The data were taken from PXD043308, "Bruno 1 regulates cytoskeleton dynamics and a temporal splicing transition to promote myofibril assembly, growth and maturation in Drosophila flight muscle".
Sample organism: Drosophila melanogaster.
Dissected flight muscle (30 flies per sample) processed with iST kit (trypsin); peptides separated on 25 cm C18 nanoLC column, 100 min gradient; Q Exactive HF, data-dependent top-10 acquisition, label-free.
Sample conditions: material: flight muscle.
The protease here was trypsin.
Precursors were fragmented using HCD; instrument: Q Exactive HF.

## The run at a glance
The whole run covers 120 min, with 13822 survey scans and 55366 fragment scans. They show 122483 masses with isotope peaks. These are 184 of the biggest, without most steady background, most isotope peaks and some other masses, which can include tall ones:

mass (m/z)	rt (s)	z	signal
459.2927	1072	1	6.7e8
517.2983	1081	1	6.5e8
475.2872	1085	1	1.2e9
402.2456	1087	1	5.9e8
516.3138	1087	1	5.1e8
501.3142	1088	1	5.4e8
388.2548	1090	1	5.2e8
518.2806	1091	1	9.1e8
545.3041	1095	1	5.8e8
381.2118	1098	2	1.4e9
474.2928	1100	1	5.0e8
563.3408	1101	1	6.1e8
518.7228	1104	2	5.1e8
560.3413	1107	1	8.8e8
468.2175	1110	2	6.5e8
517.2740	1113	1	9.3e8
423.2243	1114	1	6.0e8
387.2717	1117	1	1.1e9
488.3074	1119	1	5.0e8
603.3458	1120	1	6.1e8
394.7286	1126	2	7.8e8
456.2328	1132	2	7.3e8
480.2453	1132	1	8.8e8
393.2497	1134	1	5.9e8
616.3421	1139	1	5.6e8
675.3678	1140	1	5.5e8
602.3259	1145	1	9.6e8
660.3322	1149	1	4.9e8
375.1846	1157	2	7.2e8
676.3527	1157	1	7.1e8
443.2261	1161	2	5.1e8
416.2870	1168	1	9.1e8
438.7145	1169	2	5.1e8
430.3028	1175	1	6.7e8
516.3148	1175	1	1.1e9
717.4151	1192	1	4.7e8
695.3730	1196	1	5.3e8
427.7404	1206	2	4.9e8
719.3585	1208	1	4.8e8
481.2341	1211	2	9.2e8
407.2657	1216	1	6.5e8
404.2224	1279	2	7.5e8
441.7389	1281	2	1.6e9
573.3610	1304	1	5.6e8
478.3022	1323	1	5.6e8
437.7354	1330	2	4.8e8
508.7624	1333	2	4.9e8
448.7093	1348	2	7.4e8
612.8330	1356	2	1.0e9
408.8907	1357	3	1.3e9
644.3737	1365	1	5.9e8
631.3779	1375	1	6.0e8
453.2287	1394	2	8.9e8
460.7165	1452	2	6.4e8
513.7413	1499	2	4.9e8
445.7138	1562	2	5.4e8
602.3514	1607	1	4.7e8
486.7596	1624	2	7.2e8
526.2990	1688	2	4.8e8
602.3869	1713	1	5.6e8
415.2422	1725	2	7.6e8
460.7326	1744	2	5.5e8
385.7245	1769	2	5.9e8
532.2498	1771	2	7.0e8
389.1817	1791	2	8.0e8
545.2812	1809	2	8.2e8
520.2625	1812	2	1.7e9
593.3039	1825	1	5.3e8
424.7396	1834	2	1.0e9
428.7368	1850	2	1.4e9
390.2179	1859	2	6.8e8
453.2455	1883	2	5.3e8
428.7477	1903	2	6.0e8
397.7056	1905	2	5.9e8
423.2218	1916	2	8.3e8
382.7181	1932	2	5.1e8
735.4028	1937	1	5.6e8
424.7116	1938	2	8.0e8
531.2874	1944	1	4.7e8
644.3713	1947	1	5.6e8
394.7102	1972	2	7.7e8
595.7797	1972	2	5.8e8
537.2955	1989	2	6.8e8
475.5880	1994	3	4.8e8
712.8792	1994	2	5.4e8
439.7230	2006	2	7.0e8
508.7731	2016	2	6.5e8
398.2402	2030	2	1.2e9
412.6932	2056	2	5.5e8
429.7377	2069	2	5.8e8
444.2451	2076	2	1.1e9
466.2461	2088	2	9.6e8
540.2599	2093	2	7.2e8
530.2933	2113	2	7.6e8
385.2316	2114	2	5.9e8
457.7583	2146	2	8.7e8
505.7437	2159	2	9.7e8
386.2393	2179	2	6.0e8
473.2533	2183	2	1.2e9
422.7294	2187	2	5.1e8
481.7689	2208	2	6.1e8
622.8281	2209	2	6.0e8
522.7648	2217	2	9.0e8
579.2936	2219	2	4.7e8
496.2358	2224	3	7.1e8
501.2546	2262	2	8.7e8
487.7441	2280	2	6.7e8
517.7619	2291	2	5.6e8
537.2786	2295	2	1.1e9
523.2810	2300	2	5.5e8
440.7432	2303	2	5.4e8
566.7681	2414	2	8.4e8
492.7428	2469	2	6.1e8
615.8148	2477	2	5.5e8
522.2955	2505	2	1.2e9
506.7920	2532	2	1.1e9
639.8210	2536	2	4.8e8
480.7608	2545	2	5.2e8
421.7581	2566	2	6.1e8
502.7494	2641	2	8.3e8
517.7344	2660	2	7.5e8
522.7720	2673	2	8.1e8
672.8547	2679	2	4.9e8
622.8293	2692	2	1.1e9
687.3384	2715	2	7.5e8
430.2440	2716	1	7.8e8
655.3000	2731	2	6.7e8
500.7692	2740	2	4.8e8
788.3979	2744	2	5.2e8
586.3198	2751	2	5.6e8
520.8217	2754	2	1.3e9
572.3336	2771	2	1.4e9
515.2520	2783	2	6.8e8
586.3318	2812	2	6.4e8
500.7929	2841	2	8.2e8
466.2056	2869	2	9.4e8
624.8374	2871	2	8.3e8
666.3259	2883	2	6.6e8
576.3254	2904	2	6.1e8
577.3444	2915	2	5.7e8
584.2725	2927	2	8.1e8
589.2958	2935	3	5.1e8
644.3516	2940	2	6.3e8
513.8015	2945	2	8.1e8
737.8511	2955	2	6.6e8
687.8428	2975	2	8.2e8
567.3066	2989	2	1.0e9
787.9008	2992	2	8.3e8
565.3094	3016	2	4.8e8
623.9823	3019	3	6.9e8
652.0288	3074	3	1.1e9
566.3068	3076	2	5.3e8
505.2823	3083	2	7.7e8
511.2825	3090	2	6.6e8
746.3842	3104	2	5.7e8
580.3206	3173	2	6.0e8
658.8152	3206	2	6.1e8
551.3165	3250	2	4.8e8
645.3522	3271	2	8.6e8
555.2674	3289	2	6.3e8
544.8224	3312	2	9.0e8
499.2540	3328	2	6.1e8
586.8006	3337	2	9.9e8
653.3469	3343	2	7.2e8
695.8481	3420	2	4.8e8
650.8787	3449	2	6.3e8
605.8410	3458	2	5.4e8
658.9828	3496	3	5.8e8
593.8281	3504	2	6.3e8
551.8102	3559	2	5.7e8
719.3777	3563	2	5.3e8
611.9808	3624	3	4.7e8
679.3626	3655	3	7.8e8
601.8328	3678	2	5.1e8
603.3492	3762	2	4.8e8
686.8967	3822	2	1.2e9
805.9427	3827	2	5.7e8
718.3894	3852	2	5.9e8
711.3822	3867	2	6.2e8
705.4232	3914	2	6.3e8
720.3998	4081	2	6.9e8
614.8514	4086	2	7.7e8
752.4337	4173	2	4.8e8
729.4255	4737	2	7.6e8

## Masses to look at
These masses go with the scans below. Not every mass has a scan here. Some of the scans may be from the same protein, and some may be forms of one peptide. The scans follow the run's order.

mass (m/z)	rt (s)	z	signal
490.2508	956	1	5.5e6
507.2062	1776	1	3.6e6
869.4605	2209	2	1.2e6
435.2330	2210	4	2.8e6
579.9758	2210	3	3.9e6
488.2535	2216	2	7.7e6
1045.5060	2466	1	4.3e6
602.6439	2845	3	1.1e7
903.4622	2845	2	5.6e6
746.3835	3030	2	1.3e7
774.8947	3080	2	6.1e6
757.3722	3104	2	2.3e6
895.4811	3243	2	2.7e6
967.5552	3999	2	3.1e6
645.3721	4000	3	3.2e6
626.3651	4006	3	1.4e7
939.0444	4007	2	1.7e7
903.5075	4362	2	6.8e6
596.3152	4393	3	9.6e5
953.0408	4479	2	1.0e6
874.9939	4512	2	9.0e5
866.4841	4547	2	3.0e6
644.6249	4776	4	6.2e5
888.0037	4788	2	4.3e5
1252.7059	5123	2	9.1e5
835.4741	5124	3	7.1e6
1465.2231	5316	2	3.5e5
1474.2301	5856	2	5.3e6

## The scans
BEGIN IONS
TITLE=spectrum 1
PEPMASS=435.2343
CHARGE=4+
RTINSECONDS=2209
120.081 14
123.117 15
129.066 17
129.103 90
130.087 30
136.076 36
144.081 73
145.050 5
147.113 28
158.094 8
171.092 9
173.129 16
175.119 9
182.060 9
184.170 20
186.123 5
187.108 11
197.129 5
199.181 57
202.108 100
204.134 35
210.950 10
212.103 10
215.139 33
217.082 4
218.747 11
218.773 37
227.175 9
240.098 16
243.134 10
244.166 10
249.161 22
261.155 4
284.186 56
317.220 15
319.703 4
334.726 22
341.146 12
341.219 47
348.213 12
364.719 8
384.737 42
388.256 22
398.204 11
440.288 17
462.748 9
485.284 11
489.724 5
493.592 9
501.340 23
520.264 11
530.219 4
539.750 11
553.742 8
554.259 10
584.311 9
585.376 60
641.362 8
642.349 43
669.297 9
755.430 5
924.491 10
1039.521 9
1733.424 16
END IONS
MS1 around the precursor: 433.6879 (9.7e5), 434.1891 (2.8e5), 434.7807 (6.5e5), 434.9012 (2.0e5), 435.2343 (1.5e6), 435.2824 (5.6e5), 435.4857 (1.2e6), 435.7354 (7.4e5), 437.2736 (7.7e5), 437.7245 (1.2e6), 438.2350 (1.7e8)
Suggested sequence: LEQTVKDNDGHLALGK
Estimated confidence: 99%
Source protein: Glutathione S-transferase S1 (GstS1, P41043)
Identified fragments:
y1-H2O: 129.103
y2: 204.134
a2: 215.139
y1-NH3: 130.087
y1: 147.113
y5: 501.340
y4: 388.256
y3: 317.220
y7²⁺: 348.213
y2-NH3: 187.108
y10²⁺: 520.264
b2: 243.134
y9: 924.491
y10: 1039.521
y11²⁺: 584.311
y9²⁺: 462.748
y2-H2O: 186.123
y6²⁺: 319.703

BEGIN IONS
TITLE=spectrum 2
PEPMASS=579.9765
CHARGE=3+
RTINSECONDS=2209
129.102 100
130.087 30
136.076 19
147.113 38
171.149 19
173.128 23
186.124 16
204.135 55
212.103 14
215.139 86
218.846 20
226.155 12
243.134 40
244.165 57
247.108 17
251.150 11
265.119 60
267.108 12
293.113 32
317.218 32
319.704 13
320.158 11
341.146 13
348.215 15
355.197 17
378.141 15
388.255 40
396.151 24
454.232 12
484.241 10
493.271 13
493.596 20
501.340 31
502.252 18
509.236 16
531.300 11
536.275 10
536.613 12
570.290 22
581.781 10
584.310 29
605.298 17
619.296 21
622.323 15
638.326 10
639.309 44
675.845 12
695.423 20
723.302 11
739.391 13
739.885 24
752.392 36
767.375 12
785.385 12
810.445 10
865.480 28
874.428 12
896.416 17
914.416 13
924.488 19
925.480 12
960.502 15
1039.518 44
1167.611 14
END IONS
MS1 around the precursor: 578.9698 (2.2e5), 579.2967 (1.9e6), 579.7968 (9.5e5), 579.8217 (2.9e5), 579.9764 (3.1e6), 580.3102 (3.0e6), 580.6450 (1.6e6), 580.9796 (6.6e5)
Same neutral mass as scan 1, at another charge and at about the same time. Recurring here: that scan's y3, y4, y5, y6²⁺, y7²⁺, y9, y10 and y11²⁺.
Suggested sequence: LEQTVKDNDGHLALGK
Estimated confidence: 99%
Source protein: Glutathione S-transferase S1 (GstS1, P41043)
Identified fragments:
y1-H2O: 129.102
a2: 215.139
y2: 204.135
y10: 1039.518
y4: 388.255
b2: 243.134
y1: 147.113
y3: 317.218
y5: 501.340
y1-NH3: 130.087
y11²⁺: 584.310
y14-NH3²⁺: 739.885
b11²⁺: 619.296
y7: 695.423
y9: 924.488
y2-H2O: 186.124
y7²⁺: 348.215
y11: 1167.611
y14-H2O²⁺: 739.391
y6²⁺: 319.704
b4-H2O: 454.232
b12²⁺: 675.845
internal HL: 251.150
y8: 810.445
Looks chimeric with: EYLLHEEPK, 2+, precursor 579.30. Ions: y2 244.165, b2 293.113, y4 502.252, y5 639.309, y6 752.392, b6 785.385, y7 865.480

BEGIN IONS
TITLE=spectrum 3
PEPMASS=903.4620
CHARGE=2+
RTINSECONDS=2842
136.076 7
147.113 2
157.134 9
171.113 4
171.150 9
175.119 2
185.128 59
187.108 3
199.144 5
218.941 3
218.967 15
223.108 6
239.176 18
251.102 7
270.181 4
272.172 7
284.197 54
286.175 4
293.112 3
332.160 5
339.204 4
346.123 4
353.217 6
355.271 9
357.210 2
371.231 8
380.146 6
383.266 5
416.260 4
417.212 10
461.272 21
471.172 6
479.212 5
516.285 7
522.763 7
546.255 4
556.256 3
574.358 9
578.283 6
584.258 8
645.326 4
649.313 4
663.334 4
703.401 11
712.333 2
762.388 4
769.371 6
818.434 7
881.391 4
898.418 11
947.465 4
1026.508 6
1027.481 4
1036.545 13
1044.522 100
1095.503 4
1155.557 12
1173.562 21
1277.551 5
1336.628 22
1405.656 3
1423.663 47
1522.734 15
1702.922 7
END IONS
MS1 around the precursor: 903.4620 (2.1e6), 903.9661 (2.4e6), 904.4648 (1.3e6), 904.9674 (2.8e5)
Suggested sequence: IAVVSYEPEDEIK(cam)EK
Estimated confidence: 65%
Close rivals: IAVVSYEPEDEIKE(cam)K (10%); something else (25%)
Source protein: Glutathione S-transferase S1 (GstS1, P41043), if the peptide is right
Identified fragments for the leading candidate:
y8: 1044.522
b2: 185.128
b3: 284.197
y11: 1423.663
y10: 1336.628
y3: 461.272
y9: 1173.562
y12: 1522.734
y9-H2O: 1155.557
y5: 703.401
a2: 157.134
a4: 355.271
internal VV-CO: 171.150
y4: 574.358
internal PEDEI: 584.258
y6: 818.434
immonium Y: 136.076
internal SY: 251.102
y8²⁺: 522.763
internal EPED: 471.172
internal PEDEIK(cam): 769.371
y9-H2O²⁺: 578.283
y8-H2O: 1026.508
internal SYE: 380.146
internal SY-CO: 223.108
internal VV: 199.144
internal VSYE: 479.212
b4: 383.266
internal VVS: 286.175
internal AVV: 270.181
y8-NH3: 1027.481
internal AV: 171.113
y7: 947.465
internal YE: 293.112
internal VS: 187.108
y11-H2O: 1405.656
y11²⁺: 712.333
y1: 147.113

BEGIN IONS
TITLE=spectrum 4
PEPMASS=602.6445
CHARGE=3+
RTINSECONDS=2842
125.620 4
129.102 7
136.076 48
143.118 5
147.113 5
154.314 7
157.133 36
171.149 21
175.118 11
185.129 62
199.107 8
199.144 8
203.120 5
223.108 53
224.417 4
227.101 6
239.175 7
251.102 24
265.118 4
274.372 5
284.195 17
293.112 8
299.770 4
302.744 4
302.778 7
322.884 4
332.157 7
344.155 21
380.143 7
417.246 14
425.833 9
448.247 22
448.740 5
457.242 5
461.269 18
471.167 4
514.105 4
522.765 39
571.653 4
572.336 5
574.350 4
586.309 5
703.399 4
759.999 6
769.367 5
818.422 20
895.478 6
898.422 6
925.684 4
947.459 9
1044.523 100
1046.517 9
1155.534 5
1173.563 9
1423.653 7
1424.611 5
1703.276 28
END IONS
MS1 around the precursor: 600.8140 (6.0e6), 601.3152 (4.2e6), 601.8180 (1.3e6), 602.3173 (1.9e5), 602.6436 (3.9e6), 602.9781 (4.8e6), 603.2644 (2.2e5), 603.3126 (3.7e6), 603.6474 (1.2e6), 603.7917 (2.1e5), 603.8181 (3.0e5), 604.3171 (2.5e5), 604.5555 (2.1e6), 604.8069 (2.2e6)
Suggested sequence: IAVVSYEPEDEIK(cam)EK
Estimated confidence: 65%
Close rivals: IAVVSYEPEDEIKE(cam)K (10%); something else (25%)
Source protein: Glutathione S-transferase S1 (GstS1, P41043), if the peptide is right
Identified fragments for the leading candidate:
y8: 1044.523
b2: 185.129
internal SY-CO: 223.108
immonium Y: 136.076
y8²⁺: 522.765
a2: 157.133
internal SY: 251.102
internal VV-CO: 171.149
y6: 818.422
y3: 461.269
b3: 284.195
y7: 947.459
y9: 1173.563
internal VV: 199.144
internal YE: 293.112
internal EP-CO: 199.107
y1-H2O: 129.102
y11: 1423.653
internal SYE: 380.143
internal EP: 227.101
y1: 147.113
internal PEDEIK(cam): 769.367
y9-H2O: 1155.534
y5: 703.399
internal YE-CO: 265.118
y4: 574.350

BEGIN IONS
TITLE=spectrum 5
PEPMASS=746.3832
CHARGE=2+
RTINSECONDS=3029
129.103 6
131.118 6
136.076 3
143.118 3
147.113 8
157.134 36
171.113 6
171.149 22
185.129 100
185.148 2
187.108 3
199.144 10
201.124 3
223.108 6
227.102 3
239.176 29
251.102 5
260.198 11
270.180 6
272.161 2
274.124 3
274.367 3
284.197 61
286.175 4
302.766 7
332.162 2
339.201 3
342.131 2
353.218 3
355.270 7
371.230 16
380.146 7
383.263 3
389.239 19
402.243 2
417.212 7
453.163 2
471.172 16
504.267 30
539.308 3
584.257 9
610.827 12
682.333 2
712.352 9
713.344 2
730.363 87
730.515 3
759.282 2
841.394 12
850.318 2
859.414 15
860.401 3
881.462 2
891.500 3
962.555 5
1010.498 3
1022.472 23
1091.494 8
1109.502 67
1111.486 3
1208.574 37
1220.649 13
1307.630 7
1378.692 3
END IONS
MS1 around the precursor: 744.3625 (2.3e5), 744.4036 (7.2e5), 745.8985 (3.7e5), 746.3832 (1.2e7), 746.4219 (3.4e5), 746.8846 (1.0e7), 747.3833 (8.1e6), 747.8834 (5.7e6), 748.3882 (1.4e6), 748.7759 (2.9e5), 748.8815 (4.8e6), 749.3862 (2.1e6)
Suggested sequence: IAVVSYEPEDEIK
Estimated confidence: 99%
Source protein: Glutathione S-transferase S1 (GstS1, P41043)
Identified fragments:
b2: 185.129
y6: 730.363
y9: 1109.502
b3: 284.197
y10: 1208.574
a2: 157.134
y4: 504.267
y8: 1022.472
internal VV-CO: 171.149
y3: 389.239
internal EPED: 471.172
y3-H2O: 371.230
y7: 859.414
y7-H2O: 841.394
y2: 260.198
internal VV: 199.144
internal PEDEI: 584.257
y6-H2O: 712.352
y1: 147.113
y9-H2O: 1091.494
y11: 1307.630
internal SYE: 380.146
a4: 355.270
internal AV: 171.113
internal SY-CO: 223.108
y1-H2O: 129.103
internal AVV: 270.180
internal SY: 251.102
internal VVS: 286.175
immonium Y: 136.076
internal EP: 227.102
internal AV-CO: 143.118
b4: 383.263
internal VS: 187.108
y12: 1378.692
internal PED: 342.131
y6-NH3: 713.344

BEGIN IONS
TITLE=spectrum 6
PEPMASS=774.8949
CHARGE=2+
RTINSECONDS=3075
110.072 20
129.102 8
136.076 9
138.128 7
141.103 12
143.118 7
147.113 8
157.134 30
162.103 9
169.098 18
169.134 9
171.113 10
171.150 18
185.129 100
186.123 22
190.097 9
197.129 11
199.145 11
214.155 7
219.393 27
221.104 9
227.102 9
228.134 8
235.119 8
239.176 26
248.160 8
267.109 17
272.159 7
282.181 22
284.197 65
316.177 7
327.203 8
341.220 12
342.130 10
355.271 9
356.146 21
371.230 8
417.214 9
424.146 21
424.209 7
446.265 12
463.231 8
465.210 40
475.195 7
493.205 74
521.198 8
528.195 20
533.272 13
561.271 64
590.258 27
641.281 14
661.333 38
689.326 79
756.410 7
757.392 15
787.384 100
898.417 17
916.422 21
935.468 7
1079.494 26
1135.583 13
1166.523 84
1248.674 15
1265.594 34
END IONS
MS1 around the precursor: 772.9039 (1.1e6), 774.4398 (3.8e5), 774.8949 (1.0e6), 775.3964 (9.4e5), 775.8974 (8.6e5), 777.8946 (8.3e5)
Suggested sequence: IAVVSYEPEDE(cam)IK
Estimated confidence: 40%
Close rivals: IAVVSYEPE(cam)DEIK (25%); IAVVSYEPED(cam)EIK (5%); something else (30%)
Source protein: Glutathione S-transferase S1 (GstS1, P41043), if the peptide is right
Identified fragments for the leading candidate:
b2: 185.129
y6: 787.384
y9: 1166.523
b3: 284.197
y10: 1265.594
a2: 157.134
y8: 1079.494
y7: 916.422
internal EPE: 356.146
internal PEDE(cam): 528.195
y7-H2O: 898.417
internal PEDE(cam)I: 641.281
y3: 446.265
internal PED: 342.130
immonium Y: 136.076
y1: 147.113
y1-H2O: 129.102

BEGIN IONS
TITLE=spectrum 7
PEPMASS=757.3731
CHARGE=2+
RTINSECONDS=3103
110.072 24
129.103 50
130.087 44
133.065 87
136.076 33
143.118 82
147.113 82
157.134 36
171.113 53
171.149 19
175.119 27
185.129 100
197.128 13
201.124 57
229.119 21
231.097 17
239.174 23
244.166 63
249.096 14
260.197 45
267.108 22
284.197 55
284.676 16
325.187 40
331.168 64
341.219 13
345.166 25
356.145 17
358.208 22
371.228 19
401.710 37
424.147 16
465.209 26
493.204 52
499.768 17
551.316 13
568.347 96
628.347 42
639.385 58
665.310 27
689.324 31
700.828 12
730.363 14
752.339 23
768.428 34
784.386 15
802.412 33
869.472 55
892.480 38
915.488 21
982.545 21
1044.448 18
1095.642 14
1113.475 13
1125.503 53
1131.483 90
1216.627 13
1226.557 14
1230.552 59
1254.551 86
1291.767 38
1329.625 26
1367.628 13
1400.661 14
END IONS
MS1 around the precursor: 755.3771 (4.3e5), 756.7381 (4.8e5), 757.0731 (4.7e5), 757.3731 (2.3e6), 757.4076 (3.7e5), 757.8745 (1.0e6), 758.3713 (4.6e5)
Against scan 5, the neutral mass is about 21.98 Da heavier. Shared peaks include scan 5's b2, b3, y1, y2 and y6. Shifted by that mass: scan 5's y8 to 1044.448, y9 to 1131.483, y10 to 1230.552, y11 to 1329.625, y12 to 1400.661.
Suggested sequence: IAVVSYEPEDEIK with a sodium ion in place of a proton (+21.982 Da) (unlocalised)
Estimated confidence: 90%
Source protein: Glutathione S-transferase S1 (GstS1, P41043)
Identified fragments:
b2: 185.129
y9: 1131.483
b11: 1254.551
y1: 147.113
y10: 1230.552
b3: 284.197
b10: 1125.503
y1-H2O: 129.103
y2: 260.197
y1-NH3: 130.087
a2: 157.134
immonium Y: 136.076
y11²⁺: 665.310
y11: 1329.625
y3-H2O: 371.228
y8: 1044.448
b7: 784.386
a11: 1226.557
y6: 730.363
y12: 1400.661
b12: 1367.628
y9-H2O: 1113.475
y12²⁺: 700.828

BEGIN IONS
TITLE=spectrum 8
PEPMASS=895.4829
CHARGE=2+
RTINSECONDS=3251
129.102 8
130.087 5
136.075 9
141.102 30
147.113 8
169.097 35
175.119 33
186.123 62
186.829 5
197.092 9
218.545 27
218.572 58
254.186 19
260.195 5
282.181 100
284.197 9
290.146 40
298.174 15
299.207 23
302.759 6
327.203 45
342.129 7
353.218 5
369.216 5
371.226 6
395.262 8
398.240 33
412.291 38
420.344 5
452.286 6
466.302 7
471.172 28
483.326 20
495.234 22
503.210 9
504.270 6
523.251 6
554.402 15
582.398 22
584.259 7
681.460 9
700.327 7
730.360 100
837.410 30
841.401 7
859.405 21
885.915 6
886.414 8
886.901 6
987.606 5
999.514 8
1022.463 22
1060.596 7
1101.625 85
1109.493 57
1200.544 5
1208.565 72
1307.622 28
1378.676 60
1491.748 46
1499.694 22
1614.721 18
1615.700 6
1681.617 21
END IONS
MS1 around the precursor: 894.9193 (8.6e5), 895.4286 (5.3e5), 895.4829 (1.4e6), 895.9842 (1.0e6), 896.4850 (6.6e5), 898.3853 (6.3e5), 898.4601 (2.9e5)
Relative to scan 5, the neutral mass is about 298.20 Da heavier. Recurring here: scan 5's y4, y6, y7, y8, y9, y10, y11 and y12. Shifted by that mass: scan 5's b2 to 483.326 (b4 here), b3 to 582.398 (b5 here), b4 to 681.460 (b6 here).
Suggested sequence: LK(cam)IAVVSYEPEDEIK
Estimated confidence: 65%
Close rivals: (cam)-LKIAVVSYEPEDEIK (10%); something else (25%)
Source protein: Glutathione S-transferase S1 (GstS1, P41043), if the peptide is right
Identified fragments for the leading candidate:
b2-NH3: 282.181
y6: 730.360
y10: 1208.565
y12: 1378.676
y9: 1109.493
y13: 1491.748
b3: 412.291
y11: 1307.622
internal EPED: 471.172
b2: 299.207
b5: 582.398
y8: 1022.463
y7: 859.405
b4: 483.326
a5: 554.402
immonium Y: 136.075
internal IAV: 284.197
b6: 681.460
y1-H2O: 129.102
y1: 147.113
b3-NH3: 395.262
internal PEDEI: 584.259
b4-NH3: 466.302
b9: 1060.596
internal PED: 342.129
y7-H2O: 841.401
y3-H2O: 371.226
y4: 504.270
y1-NH3: 130.087
y2: 260.195

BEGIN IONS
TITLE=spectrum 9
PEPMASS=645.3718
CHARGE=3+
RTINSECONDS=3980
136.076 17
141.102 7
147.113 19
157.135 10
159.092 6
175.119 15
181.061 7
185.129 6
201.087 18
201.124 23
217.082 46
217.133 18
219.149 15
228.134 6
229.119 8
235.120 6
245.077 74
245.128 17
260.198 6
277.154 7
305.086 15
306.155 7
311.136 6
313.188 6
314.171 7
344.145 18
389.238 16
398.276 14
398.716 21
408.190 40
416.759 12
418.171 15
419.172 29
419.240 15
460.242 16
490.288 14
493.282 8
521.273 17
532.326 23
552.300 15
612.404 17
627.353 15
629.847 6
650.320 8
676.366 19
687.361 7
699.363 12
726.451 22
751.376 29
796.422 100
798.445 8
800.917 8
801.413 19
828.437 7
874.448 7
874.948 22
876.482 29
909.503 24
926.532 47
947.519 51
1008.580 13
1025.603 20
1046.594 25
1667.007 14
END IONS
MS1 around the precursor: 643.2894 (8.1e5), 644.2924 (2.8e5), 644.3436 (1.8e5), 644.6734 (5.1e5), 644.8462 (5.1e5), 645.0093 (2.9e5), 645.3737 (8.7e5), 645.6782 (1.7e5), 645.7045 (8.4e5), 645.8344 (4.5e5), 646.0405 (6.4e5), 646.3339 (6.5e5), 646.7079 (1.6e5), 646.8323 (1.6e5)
Suggested sequence: K(cam)LVTLNAEVIPFYLEK
Estimated confidence: 65%
Close rivals: (cam)-KLVTLNAEVIPFYLEK (10%); something else (25%)
Source protein: Glutathione S-transferase S1 (GstS1, P41043), if the peptide is right
Identified fragments for the leading candidate:
y6: 796.422
b8: 926.532
internal PFY: 408.190
y7: 909.503
b6: 726.451
y6²⁺: 398.716
b9: 1025.603
y1: 147.113
b5: 612.404
internal IPFY: 521.273
immonium Y: 136.076
y3: 389.238
y4: 552.300
b3: 398.276
y8: 1008.580
y5: 699.363
internal PFYLE: 650.320
b2-H2O²⁺: 141.102

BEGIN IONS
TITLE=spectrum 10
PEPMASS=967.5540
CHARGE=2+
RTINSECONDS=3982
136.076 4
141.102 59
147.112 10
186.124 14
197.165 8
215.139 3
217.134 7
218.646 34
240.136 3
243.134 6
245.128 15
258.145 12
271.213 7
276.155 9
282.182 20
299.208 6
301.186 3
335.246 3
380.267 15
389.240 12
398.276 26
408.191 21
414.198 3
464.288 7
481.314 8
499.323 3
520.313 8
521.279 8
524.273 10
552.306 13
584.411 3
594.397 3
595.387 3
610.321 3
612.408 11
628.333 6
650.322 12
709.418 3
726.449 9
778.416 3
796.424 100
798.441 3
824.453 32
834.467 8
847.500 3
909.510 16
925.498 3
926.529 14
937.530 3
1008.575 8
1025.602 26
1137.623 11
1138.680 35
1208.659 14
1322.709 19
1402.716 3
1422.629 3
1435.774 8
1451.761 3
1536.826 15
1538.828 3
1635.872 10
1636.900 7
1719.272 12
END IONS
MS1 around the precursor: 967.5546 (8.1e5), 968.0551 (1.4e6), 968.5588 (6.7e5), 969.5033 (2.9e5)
Suggested sequence: K(cam)LVTLNAEVIPFYLEK
Estimated confidence: 60%
Close rivals: (cam)-KLVTLNAEVIPFYLEK (30%)
Source protein: Glutathione S-transferase S1 (GstS1, P41043)
Identified fragments for the leading candidate:
y6: 796.424
b10: 1138.680
b9: 1025.602
b3: 398.276
internal PFY: 408.191
b2-NH3: 282.182
y11: 1322.709
y7: 909.510
y13: 1536.826
b3-H2O: 380.267
internal PF: 245.128
y10: 1208.659
b8: 926.529
y4: 552.306
y3: 389.240
y2-H2O: 258.145
internal PFYLE: 650.322
y9: 1137.623
b5: 612.408
y1: 147.112
y2: 276.155
b6: 726.449
internal IPFY: 521.279
y8: 1008.575
y12: 1435.774
b4-H2O: 481.314
a2: 271.213
internal PF-CO: 217.134
internal LE: 243.134
b2: 299.208
immonium Y: 136.076
b5-H2O: 594.397
b4: 499.323
internal NAEV: 414.198
y6-H2O: 778.416
internal TL: 215.139
a5: 584.411
b5-NH3: 595.387
b6-NH3: 709.418

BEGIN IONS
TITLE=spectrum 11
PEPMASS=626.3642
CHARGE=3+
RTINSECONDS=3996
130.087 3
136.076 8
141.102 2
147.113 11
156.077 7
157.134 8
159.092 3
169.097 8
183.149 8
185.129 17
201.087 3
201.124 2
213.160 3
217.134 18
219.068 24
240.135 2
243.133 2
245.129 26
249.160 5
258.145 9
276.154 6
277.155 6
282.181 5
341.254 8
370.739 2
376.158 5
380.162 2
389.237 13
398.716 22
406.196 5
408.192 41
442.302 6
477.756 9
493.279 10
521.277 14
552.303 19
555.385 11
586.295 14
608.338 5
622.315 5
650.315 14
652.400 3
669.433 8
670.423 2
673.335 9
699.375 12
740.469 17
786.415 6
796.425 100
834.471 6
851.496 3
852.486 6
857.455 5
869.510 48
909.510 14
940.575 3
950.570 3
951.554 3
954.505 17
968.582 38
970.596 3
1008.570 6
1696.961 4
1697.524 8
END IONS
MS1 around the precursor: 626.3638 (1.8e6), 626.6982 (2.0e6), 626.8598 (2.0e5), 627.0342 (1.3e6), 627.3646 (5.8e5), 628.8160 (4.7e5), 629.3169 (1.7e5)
Suggested sequence: KLVTLNAEVIPFYLEK
Estimated confidence: 99%
Source protein: Glutathione S-transferase S1 (GstS1, P41043)
Identified fragments:
y6: 796.425
b8: 869.510
internal PFY: 408.192
b9: 968.582
internal PF: 245.129
y6²⁺: 398.716
y4: 552.303
internal PF-CO: 217.134
b7: 740.469
y7: 909.510
internal PFYLE: 650.315
internal IPFY: 521.277
y3: 389.237
y5: 699.375
b5: 555.385
y1: 147.113
y2-H2O: 258.145
immonium Y: 136.076
b6: 669.433
b3: 341.254
internal YL: 277.155
y8: 1008.570
b8-NH3: 852.486
y2: 276.154
b4: 442.302
internal YLE: 406.196
internal YL-CO: 249.160
b9-H2O: 950.570
y1-NH3: 130.087
b6-NH3: 652.400
b8-H2O: 851.496
internal AE: 201.087
b9-NH3: 951.554
internal LV: 213.160
internal LE: 243.133
b7²⁺: 370.739
internal VT: 201.124
Looks chimeric with: LALPALSPLGYH, 2+, precursor 626.36. Ions: y1 156.077, b2 185.129, y5 586.295, y6 673.335, y7 786.415, y8 857.455, y9 954.505

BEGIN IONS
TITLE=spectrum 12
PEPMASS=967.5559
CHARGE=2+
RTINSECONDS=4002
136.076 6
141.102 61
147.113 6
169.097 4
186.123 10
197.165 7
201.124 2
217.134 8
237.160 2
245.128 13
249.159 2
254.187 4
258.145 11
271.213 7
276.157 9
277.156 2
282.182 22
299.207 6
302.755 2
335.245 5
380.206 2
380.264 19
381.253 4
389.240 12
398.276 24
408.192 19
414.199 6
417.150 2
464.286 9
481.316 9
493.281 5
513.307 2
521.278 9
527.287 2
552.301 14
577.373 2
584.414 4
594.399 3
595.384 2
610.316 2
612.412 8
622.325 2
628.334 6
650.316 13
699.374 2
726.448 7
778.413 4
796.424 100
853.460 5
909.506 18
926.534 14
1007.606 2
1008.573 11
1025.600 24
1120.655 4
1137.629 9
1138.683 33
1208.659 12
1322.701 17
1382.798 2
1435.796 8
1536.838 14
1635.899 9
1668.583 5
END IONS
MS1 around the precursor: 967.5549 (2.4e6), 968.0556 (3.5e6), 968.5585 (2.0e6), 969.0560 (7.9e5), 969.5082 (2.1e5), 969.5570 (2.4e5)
Against scan 11, this peptide measures about 57.03 Da heavier. The peaks in common include that scan's y1, y2, y3, y4, y5, y6, y7 and y8. Shifted by that mass: that scan's b3 to 398.276, b5 to 612.412, b6 to 726.448, b8 to 926.534, b9 to 1025.600.
Suggested sequence: K(cam)LVTLNAEVIPFYLEK
Estimated confidence: 60%
Close rivals: (cam)-KLVTLNAEVIPFYLEK (30%)
Source protein: Glutathione S-transferase S1 (GstS1, P41043)
Identified fragments for the leading candidate:
y6: 796.424
b10: 1138.683
b3: 398.276
b9: 1025.600
b2-NH3: 282.182
internal PFY: 408.192
b3-H2O: 380.264
y7: 909.506
y11: 1322.701
y4: 552.301
b8: 926.534
y13: 1536.838
internal PF: 245.128
internal PFYLE: 650.316
y3: 389.240
y10: 1208.659
y2-H2O: 258.145
y8: 1008.573
y9: 1137.629
y2: 276.157
b4-H2O: 481.316
internal IPFY: 521.278
y14: 1635.899
b5: 612.412
y12: 1435.796
internal PF-CO: 217.134
b6: 726.448
a2: 271.213
y1: 147.113
internal NAEV: 414.199
b2: 299.207
immonium Y: 136.076
b3-NH3: 381.253
a5: 584.414
y6-H2O: 778.413
b10-H2O: 1120.655
b5-H2O: 594.399
b9²⁺: 513.307
internal YL: 277.156
internal VT: 201.124
b5-NH3: 595.384
y5: 699.374
b12: 1382.798
internal YL-CO: 249.159
b9-H2O: 1007.606

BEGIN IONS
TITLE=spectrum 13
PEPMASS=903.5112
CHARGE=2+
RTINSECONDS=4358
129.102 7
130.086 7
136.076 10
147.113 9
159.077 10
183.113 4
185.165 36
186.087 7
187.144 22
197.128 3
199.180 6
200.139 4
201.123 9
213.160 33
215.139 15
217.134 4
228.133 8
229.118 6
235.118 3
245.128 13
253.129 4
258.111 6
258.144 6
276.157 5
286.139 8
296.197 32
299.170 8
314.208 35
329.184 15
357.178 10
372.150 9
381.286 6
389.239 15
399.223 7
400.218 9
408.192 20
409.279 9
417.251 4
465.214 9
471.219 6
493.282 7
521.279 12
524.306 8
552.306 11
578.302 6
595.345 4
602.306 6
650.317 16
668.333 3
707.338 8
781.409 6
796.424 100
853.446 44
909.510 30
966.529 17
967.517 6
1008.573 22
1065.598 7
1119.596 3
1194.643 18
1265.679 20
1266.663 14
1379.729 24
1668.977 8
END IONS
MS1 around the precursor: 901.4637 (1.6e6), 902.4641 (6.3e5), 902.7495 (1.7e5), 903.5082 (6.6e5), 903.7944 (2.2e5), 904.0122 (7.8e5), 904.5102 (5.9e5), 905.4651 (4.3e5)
Compared with scan 11, the neutral mass is about 71.06 Da lighter. Shared peaks include scan 11's y1, y2, y3, y4, y6, y7 and y8.
Suggested sequence: LVTLNAE(cam)VIPFYLEK
Estimated confidence: 75%
Close rivals: something else (25%)
Source protein: Glutathione S-transferase S1 (GstS1, P41043), if the peptide is right
Identified fragments:
y6: 796.424
a2: 185.165
b3: 314.208
b2: 213.160
b3-H2O: 296.197
y7: 909.510
y11: 1379.729
internal TL-CO: 187.144
y8: 1008.573
internal PFY: 408.192
y10: 1265.679
y9: 1194.643
internal PFYLE: 650.317
internal TLN: 329.184
y3: 389.239
internal TL: 215.139
internal PF: 245.128
internal IPFY: 521.279
y4: 552.306
internal AE(cam)V: 357.178
immonium Y: 136.076
y1: 147.113
internal NAE(cam): 372.150
b4-H2O: 409.279
internal VT: 201.123
internal TLNA: 400.218
internal LN: 228.133
internal LNA: 299.170
internal E(cam)V: 286.139
b5-NH3: 524.306
internal E(cam)VI: 399.223
internal NA: 186.087
y1-H2O: 129.102
y1-NH3: 130.086
internal NAE(cam)V: 471.219
y2-H2O: 258.144
internal AE(cam): 258.111
b7-NH3: 781.409
y2: 276.157
internal PF-CO: 217.134
internal VT-H2O: 183.113
internal LN-CO: 200.139
b6-NH3: 595.345
internal TL-H2O: 197.128

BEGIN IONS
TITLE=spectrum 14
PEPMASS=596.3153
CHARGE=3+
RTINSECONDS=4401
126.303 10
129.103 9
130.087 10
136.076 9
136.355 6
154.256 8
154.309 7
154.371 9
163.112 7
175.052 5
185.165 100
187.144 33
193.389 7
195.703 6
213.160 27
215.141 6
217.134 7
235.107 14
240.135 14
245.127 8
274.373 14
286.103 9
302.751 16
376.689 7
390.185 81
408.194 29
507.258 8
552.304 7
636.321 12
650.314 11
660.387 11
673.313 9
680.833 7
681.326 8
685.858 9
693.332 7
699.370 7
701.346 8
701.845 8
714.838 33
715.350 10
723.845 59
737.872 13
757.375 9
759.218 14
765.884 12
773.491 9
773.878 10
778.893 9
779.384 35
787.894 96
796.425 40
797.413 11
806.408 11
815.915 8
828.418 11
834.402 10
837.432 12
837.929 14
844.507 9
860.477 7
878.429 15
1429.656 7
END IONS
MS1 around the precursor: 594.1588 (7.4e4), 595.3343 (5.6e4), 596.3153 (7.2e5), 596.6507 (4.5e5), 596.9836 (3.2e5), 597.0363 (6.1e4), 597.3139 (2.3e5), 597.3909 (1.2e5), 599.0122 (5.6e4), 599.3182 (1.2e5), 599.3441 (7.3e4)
Compared with scan 11, the neutral mass is about 90.15 Da lighter. Shared peaks include that scan's y4, y5 and y6. Shifted by that mass: that scan's b9 to 878.429 (b8 here).
Suggested sequence: LVTLNAEVIPFYLEK, carrying a calcium ion in place of two protons (+37.947 Da) at an undetermined site
Estimated confidence: 90%
Source protein: Glutathione S-transferase S1 (GstS1, P41043)
Identified fragments:
a2: 185.165
y13²⁺: 787.894
y6: 796.425
internal PFY: 408.194
b2: 213.160
b8: 878.429
y14²⁺+i: 837.929
y14²⁺: 837.432
y14-H2O²⁺: 828.418
y1-NH3: 130.087
y13-H2O²⁺: 778.893
immonium Y: 136.076
y1-H2O: 129.103
y4: 552.304
y11²⁺: 680.833
y5: 699.370

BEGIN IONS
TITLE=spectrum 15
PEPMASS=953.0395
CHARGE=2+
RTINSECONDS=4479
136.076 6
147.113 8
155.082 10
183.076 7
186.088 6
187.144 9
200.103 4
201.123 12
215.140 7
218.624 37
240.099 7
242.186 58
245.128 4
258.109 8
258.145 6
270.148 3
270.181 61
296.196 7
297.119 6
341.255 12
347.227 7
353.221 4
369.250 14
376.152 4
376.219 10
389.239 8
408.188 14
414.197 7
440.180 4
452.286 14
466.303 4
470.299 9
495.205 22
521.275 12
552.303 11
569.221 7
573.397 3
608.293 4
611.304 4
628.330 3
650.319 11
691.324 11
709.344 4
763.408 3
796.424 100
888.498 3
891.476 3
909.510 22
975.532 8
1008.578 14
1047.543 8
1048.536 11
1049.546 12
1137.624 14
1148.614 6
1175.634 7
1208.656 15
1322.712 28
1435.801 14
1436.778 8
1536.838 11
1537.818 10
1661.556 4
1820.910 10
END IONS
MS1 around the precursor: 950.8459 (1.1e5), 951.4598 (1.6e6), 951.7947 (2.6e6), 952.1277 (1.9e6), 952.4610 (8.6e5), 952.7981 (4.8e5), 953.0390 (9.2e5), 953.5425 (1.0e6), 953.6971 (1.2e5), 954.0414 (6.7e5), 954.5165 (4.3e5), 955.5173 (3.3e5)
Compared with scan 11, the neutral mass is about 27.99 Da heavier. Recurring here: that scan's y1, y3, y4, y6, y7 and y8. Moved by the same mass: scan 11's b3 to 369.250, b4 to 470.299.
Suggested sequence: K(fo)LVTLNAEVIPFYLEK
Estimated confidence: 90%
Source protein: Glutathione S-transferase S1 (GstS1, P41043)
Identified fragments:
y6: 796.424
b2: 270.181
a2: 242.186
y11: 1322.712
y7: 909.510
y10: 1208.656
b4-H2O: 452.286
b3: 369.250
y9: 1137.624
y8: 1008.578
internal IPFY: 521.275
a3: 341.255
internal VT: 201.123
y13: 1536.838
internal PFYLE: 650.319
y4: 552.303
b4: 470.299
internal TL-CO: 187.144
y1: 147.113
y3: 389.239
internal NAEV: 414.197
internal TL: 215.140
y2-H2O: 258.145
immonium Y: 136.076
internal NA: 186.088
internal PF: 245.128

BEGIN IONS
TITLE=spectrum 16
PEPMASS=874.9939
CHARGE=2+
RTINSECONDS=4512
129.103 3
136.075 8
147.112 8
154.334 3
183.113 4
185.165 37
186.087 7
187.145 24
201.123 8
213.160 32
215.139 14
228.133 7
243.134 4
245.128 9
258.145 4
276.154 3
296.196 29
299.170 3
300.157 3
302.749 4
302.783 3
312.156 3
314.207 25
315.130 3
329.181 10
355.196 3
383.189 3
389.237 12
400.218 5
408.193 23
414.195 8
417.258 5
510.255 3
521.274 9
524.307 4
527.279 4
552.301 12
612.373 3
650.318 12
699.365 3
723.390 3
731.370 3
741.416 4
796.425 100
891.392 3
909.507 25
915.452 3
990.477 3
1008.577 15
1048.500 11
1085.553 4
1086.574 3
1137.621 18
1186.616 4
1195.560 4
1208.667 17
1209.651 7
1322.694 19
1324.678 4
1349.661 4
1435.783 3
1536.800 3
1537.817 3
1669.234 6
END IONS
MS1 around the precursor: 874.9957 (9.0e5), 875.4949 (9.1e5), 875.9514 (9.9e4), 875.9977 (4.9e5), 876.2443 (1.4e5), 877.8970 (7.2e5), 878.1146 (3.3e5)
Against scan 14, the neutral mass is about 37.95 Da lighter. Shared peaks include scan 14's b2, y4, y5 and y6.
Suggested sequence: LVTLNAEVIPFYLEK
Estimated confidence: 99%
Source protein: Glutathione S-transferase S1 (GstS1, P41043)
Identified fragments:
y6: 796.425
a2: 185.165
b2: 213.160
b3-H2O: 296.196
y7: 909.507
b3: 314.207
internal TL-CO: 187.145
internal PFY: 408.193
y11: 1322.694
y9: 1137.621
y10: 1208.667
y8: 1008.577
internal TL: 215.139
y3: 389.237
internal PFYLE: 650.318
y4: 552.301
internal TLN: 329.181
internal IPFY: 521.274
internal PF: 245.128
internal VT: 201.123
internal NAEV: 414.195
immonium Y: 136.075
y1: 147.112
internal LN: 228.133
internal NA: 186.087
internal TLNA: 400.218
internal LE: 243.134
b5-NH3: 524.307
b7: 741.416
internal VT-H2O: 183.113
y2-H2O: 258.145
y1-H2O: 129.103
internal AEV: 300.157
internal NAE: 315.130
b6: 612.373
internal LNA: 299.170
y2: 276.154
y12: 1435.783
y5: 699.365

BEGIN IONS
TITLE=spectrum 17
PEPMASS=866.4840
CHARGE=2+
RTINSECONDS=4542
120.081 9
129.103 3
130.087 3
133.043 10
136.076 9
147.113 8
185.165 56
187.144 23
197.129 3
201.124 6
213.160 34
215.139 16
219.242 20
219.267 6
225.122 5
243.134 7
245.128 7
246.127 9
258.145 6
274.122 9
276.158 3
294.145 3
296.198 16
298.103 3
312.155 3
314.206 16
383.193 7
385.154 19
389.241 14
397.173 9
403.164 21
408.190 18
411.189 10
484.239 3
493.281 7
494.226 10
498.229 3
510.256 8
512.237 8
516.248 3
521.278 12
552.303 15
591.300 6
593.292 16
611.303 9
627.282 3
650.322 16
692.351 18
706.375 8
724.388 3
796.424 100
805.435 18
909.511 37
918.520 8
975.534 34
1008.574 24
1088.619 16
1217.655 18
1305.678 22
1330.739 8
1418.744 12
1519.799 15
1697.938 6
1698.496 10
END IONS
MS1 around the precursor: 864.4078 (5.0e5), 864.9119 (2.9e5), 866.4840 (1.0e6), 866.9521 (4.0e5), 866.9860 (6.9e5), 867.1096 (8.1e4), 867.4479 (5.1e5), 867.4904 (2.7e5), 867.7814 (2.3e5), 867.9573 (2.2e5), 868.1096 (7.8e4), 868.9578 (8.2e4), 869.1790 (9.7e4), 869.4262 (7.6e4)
Relative to scan 16, the neutral mass is about 17.02 Da lighter. Recurring here: scan 16's b3, y1, y2, y3, y4, y6, y7 and y8. Moved by the same mass: that scan's b7 to 724.388, y11 to 1305.678, y12 to 1418.744.
Suggested sequence: LVTLN(-nh3)AEVIPFYLEK
Estimated confidence: 70%
Close rivals: something else (30%)
Source protein: Glutathione S-transferase S1 (GstS1, P41043), if the peptide is right
Identified fragments:
y6: 796.424
a2: 185.165
y7: 909.511
b2: 213.160
y8: 1008.574
internal TL-CO: 187.144
y11: 1305.678
internal PFY: 408.190
b8-H2O: 805.435
b3: 314.206
b3-H2O: 296.198
internal PFYLE: 650.322
internal TL: 215.139
y13: 1519.799
y4: 552.303
y3: 389.241
internal IPFY: 521.278
y12: 1418.744
internal LN(-nh3)AE: 411.189
immonium F: 120.081
internal N(-nh3)AEV: 397.173
immonium Y: 136.076
b9-H2O: 918.520
y1: 147.113
b7-H2O: 706.375
internal LE: 243.134
internal PF: 245.128
internal TLN(-nh3)A: 383.193
internal VT: 201.124
y2-H2O: 258.145
internal LE-H2O: 225.122
y2: 276.158
b7: 724.388
y1-NH3: 130.087
internal TL-H2O: 197.129
internal TLN(-nh3)-H2O: 294.145
y1-H2O: 129.103
internal TLN(-nh3): 312.155
internal N(-nh3)AE: 298.103

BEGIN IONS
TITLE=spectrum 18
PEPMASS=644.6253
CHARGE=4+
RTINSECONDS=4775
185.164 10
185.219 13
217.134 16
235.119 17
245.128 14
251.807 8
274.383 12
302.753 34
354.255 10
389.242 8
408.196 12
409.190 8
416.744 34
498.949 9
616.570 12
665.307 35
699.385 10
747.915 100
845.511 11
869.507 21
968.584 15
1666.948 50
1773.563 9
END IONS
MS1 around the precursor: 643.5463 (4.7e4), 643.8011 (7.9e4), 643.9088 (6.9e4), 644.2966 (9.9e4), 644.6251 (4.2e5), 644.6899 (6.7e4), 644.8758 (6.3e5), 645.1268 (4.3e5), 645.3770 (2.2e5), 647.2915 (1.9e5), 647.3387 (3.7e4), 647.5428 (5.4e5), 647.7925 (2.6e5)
Against scan 11, this peptide measures about 698.40 Da heavier. Recurring here: that scan's b8 and b9. Shifted by that mass, divided by the ion's charge: that scan's y1 to 845.511 (y7 here), y6²⁺ to 747.915 (y12²⁺ here).
Suggested sequence: KLVTLNAEVIPFYLEKLEQTVK
Estimated confidence: 60%
Close rivals: something else (40%)
Source protein: Glutathione S-transferase S1 (GstS1, P41043), if the peptide is right
Identified fragments:
y12²⁺: 747.915
b8: 869.507
b9: 968.584
internal PFY: 408.196
y7: 845.511
y11²⁺: 699.385
y12³⁺: 498.949

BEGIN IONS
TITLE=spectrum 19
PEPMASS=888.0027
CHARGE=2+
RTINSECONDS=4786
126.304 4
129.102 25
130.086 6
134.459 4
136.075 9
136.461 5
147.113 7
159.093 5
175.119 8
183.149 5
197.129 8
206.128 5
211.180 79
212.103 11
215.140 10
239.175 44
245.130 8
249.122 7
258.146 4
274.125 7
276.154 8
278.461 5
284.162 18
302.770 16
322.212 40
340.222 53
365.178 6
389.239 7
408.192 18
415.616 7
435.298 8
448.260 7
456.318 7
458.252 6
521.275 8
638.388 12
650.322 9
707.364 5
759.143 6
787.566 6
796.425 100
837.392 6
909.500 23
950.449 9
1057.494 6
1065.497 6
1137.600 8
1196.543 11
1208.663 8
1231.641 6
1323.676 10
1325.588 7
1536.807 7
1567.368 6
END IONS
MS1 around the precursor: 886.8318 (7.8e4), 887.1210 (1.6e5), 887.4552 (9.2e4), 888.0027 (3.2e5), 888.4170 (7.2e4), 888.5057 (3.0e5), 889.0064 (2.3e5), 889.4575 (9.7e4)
Compared with scan 16, this peptide measures about 26.02 Da heavier. Recurring here: that scan's y1, y2, y3, y6, y7, y9 and y10. Shifted by that mass: scan 16's b2 to 239.175, b3 to 340.222, b6 to 638.388.
Suggested sequence: (+26)-LVTLNAEVIPFYLEK
Estimated confidence: 85%
Close rivals: something else (15%)
Source protein: Glutathione S-transferase S1 (GstS1, P41043)
Identified fragments:
y6: 796.425
a2: 211.180
b3: 340.222
b2: 239.175
b3-H2O: 322.212
y1-H2O: 129.102
y7: 909.500
internal PFY: 408.192
b6: 638.388
internal TL: 215.140
internal PFYLE: 650.322
immonium Y: 136.075
y9: 1137.600
internal IPFY: 521.275
y10: 1208.663
internal PF: 245.130
y2: 276.154
b4-H2O: 435.298
internal TL-H2O: 197.129
y1: 147.113
y13: 1536.807
y3: 389.239
y1-NH3: 130.086
y2-H2O: 258.146

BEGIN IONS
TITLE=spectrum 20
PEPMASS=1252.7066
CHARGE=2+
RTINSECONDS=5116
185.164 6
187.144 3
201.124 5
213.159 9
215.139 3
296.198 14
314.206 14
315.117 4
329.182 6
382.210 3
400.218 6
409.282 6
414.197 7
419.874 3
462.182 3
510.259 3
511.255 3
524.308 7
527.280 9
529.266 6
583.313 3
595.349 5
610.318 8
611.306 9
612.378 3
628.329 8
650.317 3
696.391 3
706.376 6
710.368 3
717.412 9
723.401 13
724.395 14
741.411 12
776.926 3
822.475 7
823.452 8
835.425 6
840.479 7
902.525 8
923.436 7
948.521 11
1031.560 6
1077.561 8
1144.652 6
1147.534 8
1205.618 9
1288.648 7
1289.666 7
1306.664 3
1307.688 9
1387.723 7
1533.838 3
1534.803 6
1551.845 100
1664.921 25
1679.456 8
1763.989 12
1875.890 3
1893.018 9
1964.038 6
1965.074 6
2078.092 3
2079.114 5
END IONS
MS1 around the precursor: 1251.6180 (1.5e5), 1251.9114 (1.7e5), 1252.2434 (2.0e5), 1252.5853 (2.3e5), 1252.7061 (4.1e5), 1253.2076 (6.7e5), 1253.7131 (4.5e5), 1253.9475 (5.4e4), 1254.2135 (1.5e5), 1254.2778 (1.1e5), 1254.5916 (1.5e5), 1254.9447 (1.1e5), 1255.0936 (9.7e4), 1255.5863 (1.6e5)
Compared with scan 16, this peptide measures about 755.43 Da heavier. The peaks in common include that scan's b2, b3 and b7. Moved by the same mass: scan 16's y1 to 902.525 (y7 here), y3 to 1144.652 (y9 here), y6 to 1551.845 (y12 here), y7 to 1664.921 (y13 here), y8 to 1763.989 (y14 here).
Suggested sequence: LVTLNAEVIPFYLEK(cam)LEQTVK
Estimated confidence: 90%
Source protein: Glutathione S-transferase S1 (GstS1, P41043)
Identified fragments:
y12: 1551.845
y13: 1664.921
b3: 314.206
b3-H2O: 296.198
b7-H2O: 723.401
y14: 1763.989
b7: 741.411
y6: 717.412
y15: 1893.018
b2: 213.159
b8-NH3: 823.452
y7: 902.525
b5-NH3: 524.308
b8: 840.479
internal NAEV: 414.197
b8-H2O: 822.475
y9: 1144.652
internal TLNA: 400.218
b4-H2O: 409.282
y12-NH3: 1534.803
a2: 185.164
internal TLN: 329.182
internal VT: 201.124
y12-H2O: 1533.838
internal PFYLE: 650.317
internal TL: 215.139
y17: 2078.092
internal TL-CO: 187.144

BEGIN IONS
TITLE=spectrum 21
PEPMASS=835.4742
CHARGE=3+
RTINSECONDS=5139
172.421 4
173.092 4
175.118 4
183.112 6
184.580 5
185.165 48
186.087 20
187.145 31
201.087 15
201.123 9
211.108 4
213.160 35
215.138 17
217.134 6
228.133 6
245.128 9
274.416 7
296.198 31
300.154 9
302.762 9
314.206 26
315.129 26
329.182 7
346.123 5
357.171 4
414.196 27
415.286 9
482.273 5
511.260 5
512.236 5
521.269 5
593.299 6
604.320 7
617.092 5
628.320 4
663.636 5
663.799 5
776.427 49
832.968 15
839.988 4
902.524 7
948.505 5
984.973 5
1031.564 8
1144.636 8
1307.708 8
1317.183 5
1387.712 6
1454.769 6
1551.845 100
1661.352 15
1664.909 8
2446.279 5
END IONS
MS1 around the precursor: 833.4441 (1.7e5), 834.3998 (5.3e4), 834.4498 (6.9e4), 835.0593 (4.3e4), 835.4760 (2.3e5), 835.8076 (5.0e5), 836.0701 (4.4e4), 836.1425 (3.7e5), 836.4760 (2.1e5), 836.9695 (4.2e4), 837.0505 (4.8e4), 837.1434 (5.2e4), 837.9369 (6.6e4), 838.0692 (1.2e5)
Same neutral mass as scan 20, in a different charge state and at about the same time. Recurring here: scan 20's b2, b3, y7, y9, y12 and y13.
Suggested sequence: LVTLNAEVIPFYLEK(cam)LEQTVK
Estimated confidence: 70%
Close rivals: something else (30%)
Source protein: Glutathione S-transferase S1 (GstS1, P41043), if the peptide is right
Identified fragments:
y12: 1551.845
y12²⁺: 776.427
a2: 185.165
b2: 213.160
b3-H2O: 296.198
internal NAEV: 414.196
b3: 314.206
internal NAE: 315.129
internal NA: 186.087
internal TL: 215.138
internal AE: 201.087
y13²⁺: 832.968
internal AEV: 300.154
internal VT: 201.123
internal PF: 245.128
y9: 1144.636
y10: 1307.708
y13: 1664.909
y8: 1031.564
y5: 604.320
y7: 902.524
internal TLN: 329.182
y11: 1454.769
internal VT-H2O: 183.112
internal LN: 228.133
internal IPFY: 521.269
internal AE-CO: 173.092

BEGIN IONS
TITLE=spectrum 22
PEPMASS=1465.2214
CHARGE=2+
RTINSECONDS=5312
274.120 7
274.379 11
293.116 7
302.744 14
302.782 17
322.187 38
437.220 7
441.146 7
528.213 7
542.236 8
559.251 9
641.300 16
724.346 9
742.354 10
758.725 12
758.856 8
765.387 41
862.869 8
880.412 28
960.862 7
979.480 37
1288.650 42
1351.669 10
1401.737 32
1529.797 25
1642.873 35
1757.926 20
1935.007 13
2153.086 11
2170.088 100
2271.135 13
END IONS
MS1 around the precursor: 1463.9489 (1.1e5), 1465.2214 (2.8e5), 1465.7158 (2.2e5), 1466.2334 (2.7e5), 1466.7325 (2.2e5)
Suggested sequence: TVGLC(cam)GATPWEDLQID(-h2o)IVVDTINDFR
Estimated confidence: 40%
Close rivals: something else (60%)
Source protein: Glutathione S-transferase S1 (GstS1, P41043), if the peptide is right
Identified fragments:
y18: 2170.088
y11: 1288.650
y6: 765.387
y2: 322.187
y8: 979.480
y14: 1642.873
y12: 1401.737
y7: 880.412
y13: 1529.797
y15: 1757.926
b7-H2O: 641.300
y19: 2271.135
y18-NH3: 2153.086
b8-H2O: 742.354
internal LC(cam): 274.120
y3: 437.220
internal PWED: 528.213

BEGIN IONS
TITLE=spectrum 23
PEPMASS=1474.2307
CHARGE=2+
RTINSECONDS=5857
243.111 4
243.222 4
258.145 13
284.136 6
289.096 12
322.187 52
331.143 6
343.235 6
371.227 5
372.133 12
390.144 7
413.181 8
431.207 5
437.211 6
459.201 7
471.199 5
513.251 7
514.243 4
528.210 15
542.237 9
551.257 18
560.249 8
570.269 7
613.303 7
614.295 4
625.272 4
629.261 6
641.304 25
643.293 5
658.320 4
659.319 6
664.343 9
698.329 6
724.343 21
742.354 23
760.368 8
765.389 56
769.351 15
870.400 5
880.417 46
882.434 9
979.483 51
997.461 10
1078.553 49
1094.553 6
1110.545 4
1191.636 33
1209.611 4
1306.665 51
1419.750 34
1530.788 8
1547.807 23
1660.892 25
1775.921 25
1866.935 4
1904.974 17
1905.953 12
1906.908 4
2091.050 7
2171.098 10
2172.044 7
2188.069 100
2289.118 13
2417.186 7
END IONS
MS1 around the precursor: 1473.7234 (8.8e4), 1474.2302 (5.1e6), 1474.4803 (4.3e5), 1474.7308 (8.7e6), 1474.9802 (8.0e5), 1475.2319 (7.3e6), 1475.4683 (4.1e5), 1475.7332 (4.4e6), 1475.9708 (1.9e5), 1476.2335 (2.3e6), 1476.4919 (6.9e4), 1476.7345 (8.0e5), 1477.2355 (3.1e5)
Suggested sequence: TVGLC(cam)GATPWEDLQIDIVVDTINDFR
Estimated confidence: 99%
Source protein: Glutathione S-transferase S1 (GstS1, P41043)
Identified fragments:
y6: 765.389
y2: 322.187
y11: 1306.665
y8: 979.483
y9: 1078.553
y7: 880.417
y12: 1419.750
y10: 1191.636
b7-H2O: 641.304
y14: 1660.892
y15: 1775.921
b8-H2O: 742.354
y13: 1547.807
y4: 551.257
y16: 1904.974
internal PWED: 528.210
internal PWEDLQ: 769.351
b3: 258.145
internal C(cam)GA: 289.096
y5: 664.343
b8: 760.368
internal PWE: 413.181
y13-NH3: 1530.788
internal C(cam)GAT: 390.144
y17: 2091.050
b6-H2O: 570.269
y21: 2417.186
b5-H2O: 513.251
internal GLC(cam): 331.143
y18²⁺: 1094.553
b7: 659.319
a4: 343.235
y3: 437.211
b4: 371.227

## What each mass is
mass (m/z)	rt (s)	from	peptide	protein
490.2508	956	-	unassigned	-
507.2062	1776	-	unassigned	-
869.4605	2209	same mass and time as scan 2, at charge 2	LEQTVKDNDGHLALGK	GstS1
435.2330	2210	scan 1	LEQTVKDNDGHLALGK	GstS1
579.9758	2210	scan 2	LEQTVKDNDGHLALGK	GstS1
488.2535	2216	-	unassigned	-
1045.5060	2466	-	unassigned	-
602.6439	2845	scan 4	IAVVSYEPEDEIK(cam)EK (uncertain)	GstS1, if the peptide is right
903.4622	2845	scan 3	IAVVSYEPEDEIK(cam)EK (uncertain)	GstS1, if the peptide is right
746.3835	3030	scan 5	IAVVSYEPEDEIK	GstS1
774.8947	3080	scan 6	IAVVSYEPEDE(cam)IK (only a guess)	GstS1, if the peptide is right
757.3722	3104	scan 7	IAVVSYEPEDEIK with a sodium ion in place of a proton (+21.982 Da); the site is not settled	GstS1
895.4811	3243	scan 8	LK(cam)IAVVSYEPEDEIK (uncertain)	GstS1, if the peptide is right
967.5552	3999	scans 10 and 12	K(cam)LVTLNAEVIPFYLEK (site uncertain)	GstS1
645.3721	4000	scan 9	K(cam)LVTLNAEVIPFYLEK (uncertain)	GstS1, if the peptide is right
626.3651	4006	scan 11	KLVTLNAEVIPFYLEK	GstS1
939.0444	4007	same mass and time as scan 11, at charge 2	KLVTLNAEVIPFYLEK	GstS1
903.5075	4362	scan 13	LVTLNAE(cam)VIPFYLEK (uncertain)	GstS1, if the peptide is right
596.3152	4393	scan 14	LVTLNAEVIPFYLEK + a calcium ion in place of two protons (+37.947 Da) (site open)	GstS1
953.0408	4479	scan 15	K(fo)LVTLNAEVIPFYLEK	GstS1
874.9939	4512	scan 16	LVTLNAEVIPFYLEK	GstS1
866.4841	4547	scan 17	LVTLN(-nh3)AEVIPFYLEK (uncertain)	GstS1, if the peptide is right
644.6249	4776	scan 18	KLVTLNAEVIPFYLEKLEQTVK (uncertain)	GstS1, if the peptide is right
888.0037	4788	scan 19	(+26)-LVTLNAEVIPFYLEK	GstS1
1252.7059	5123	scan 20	LVTLNAEVIPFYLEK(cam)LEQTVK	GstS1
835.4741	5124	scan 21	LVTLNAEVIPFYLEK(cam)LEQTVK (uncertain)	GstS1, if the peptide is right
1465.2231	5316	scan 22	TVGLC(cam)GATPWEDLQID(-h2o)IVVDTINDFR (only a guess)	GstS1, if the peptide is right
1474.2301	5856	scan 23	TVGLC(cam)GATPWEDLQIDIVVDTINDFR	GstS1

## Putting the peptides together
- Scans 1, 2, 5, 7, 10, 11, 12, 14, 15, 16, 19, 20 and 23: 6 peptides of Glutathione S-transferase S1 (GstS1, P41043). These scans cover residues 120-145, 148-160 and 163-194 of its 249 residues. Scans 3, 4, 6, 8, 9, 13, 17, 18, 21 and 22 may belong here too.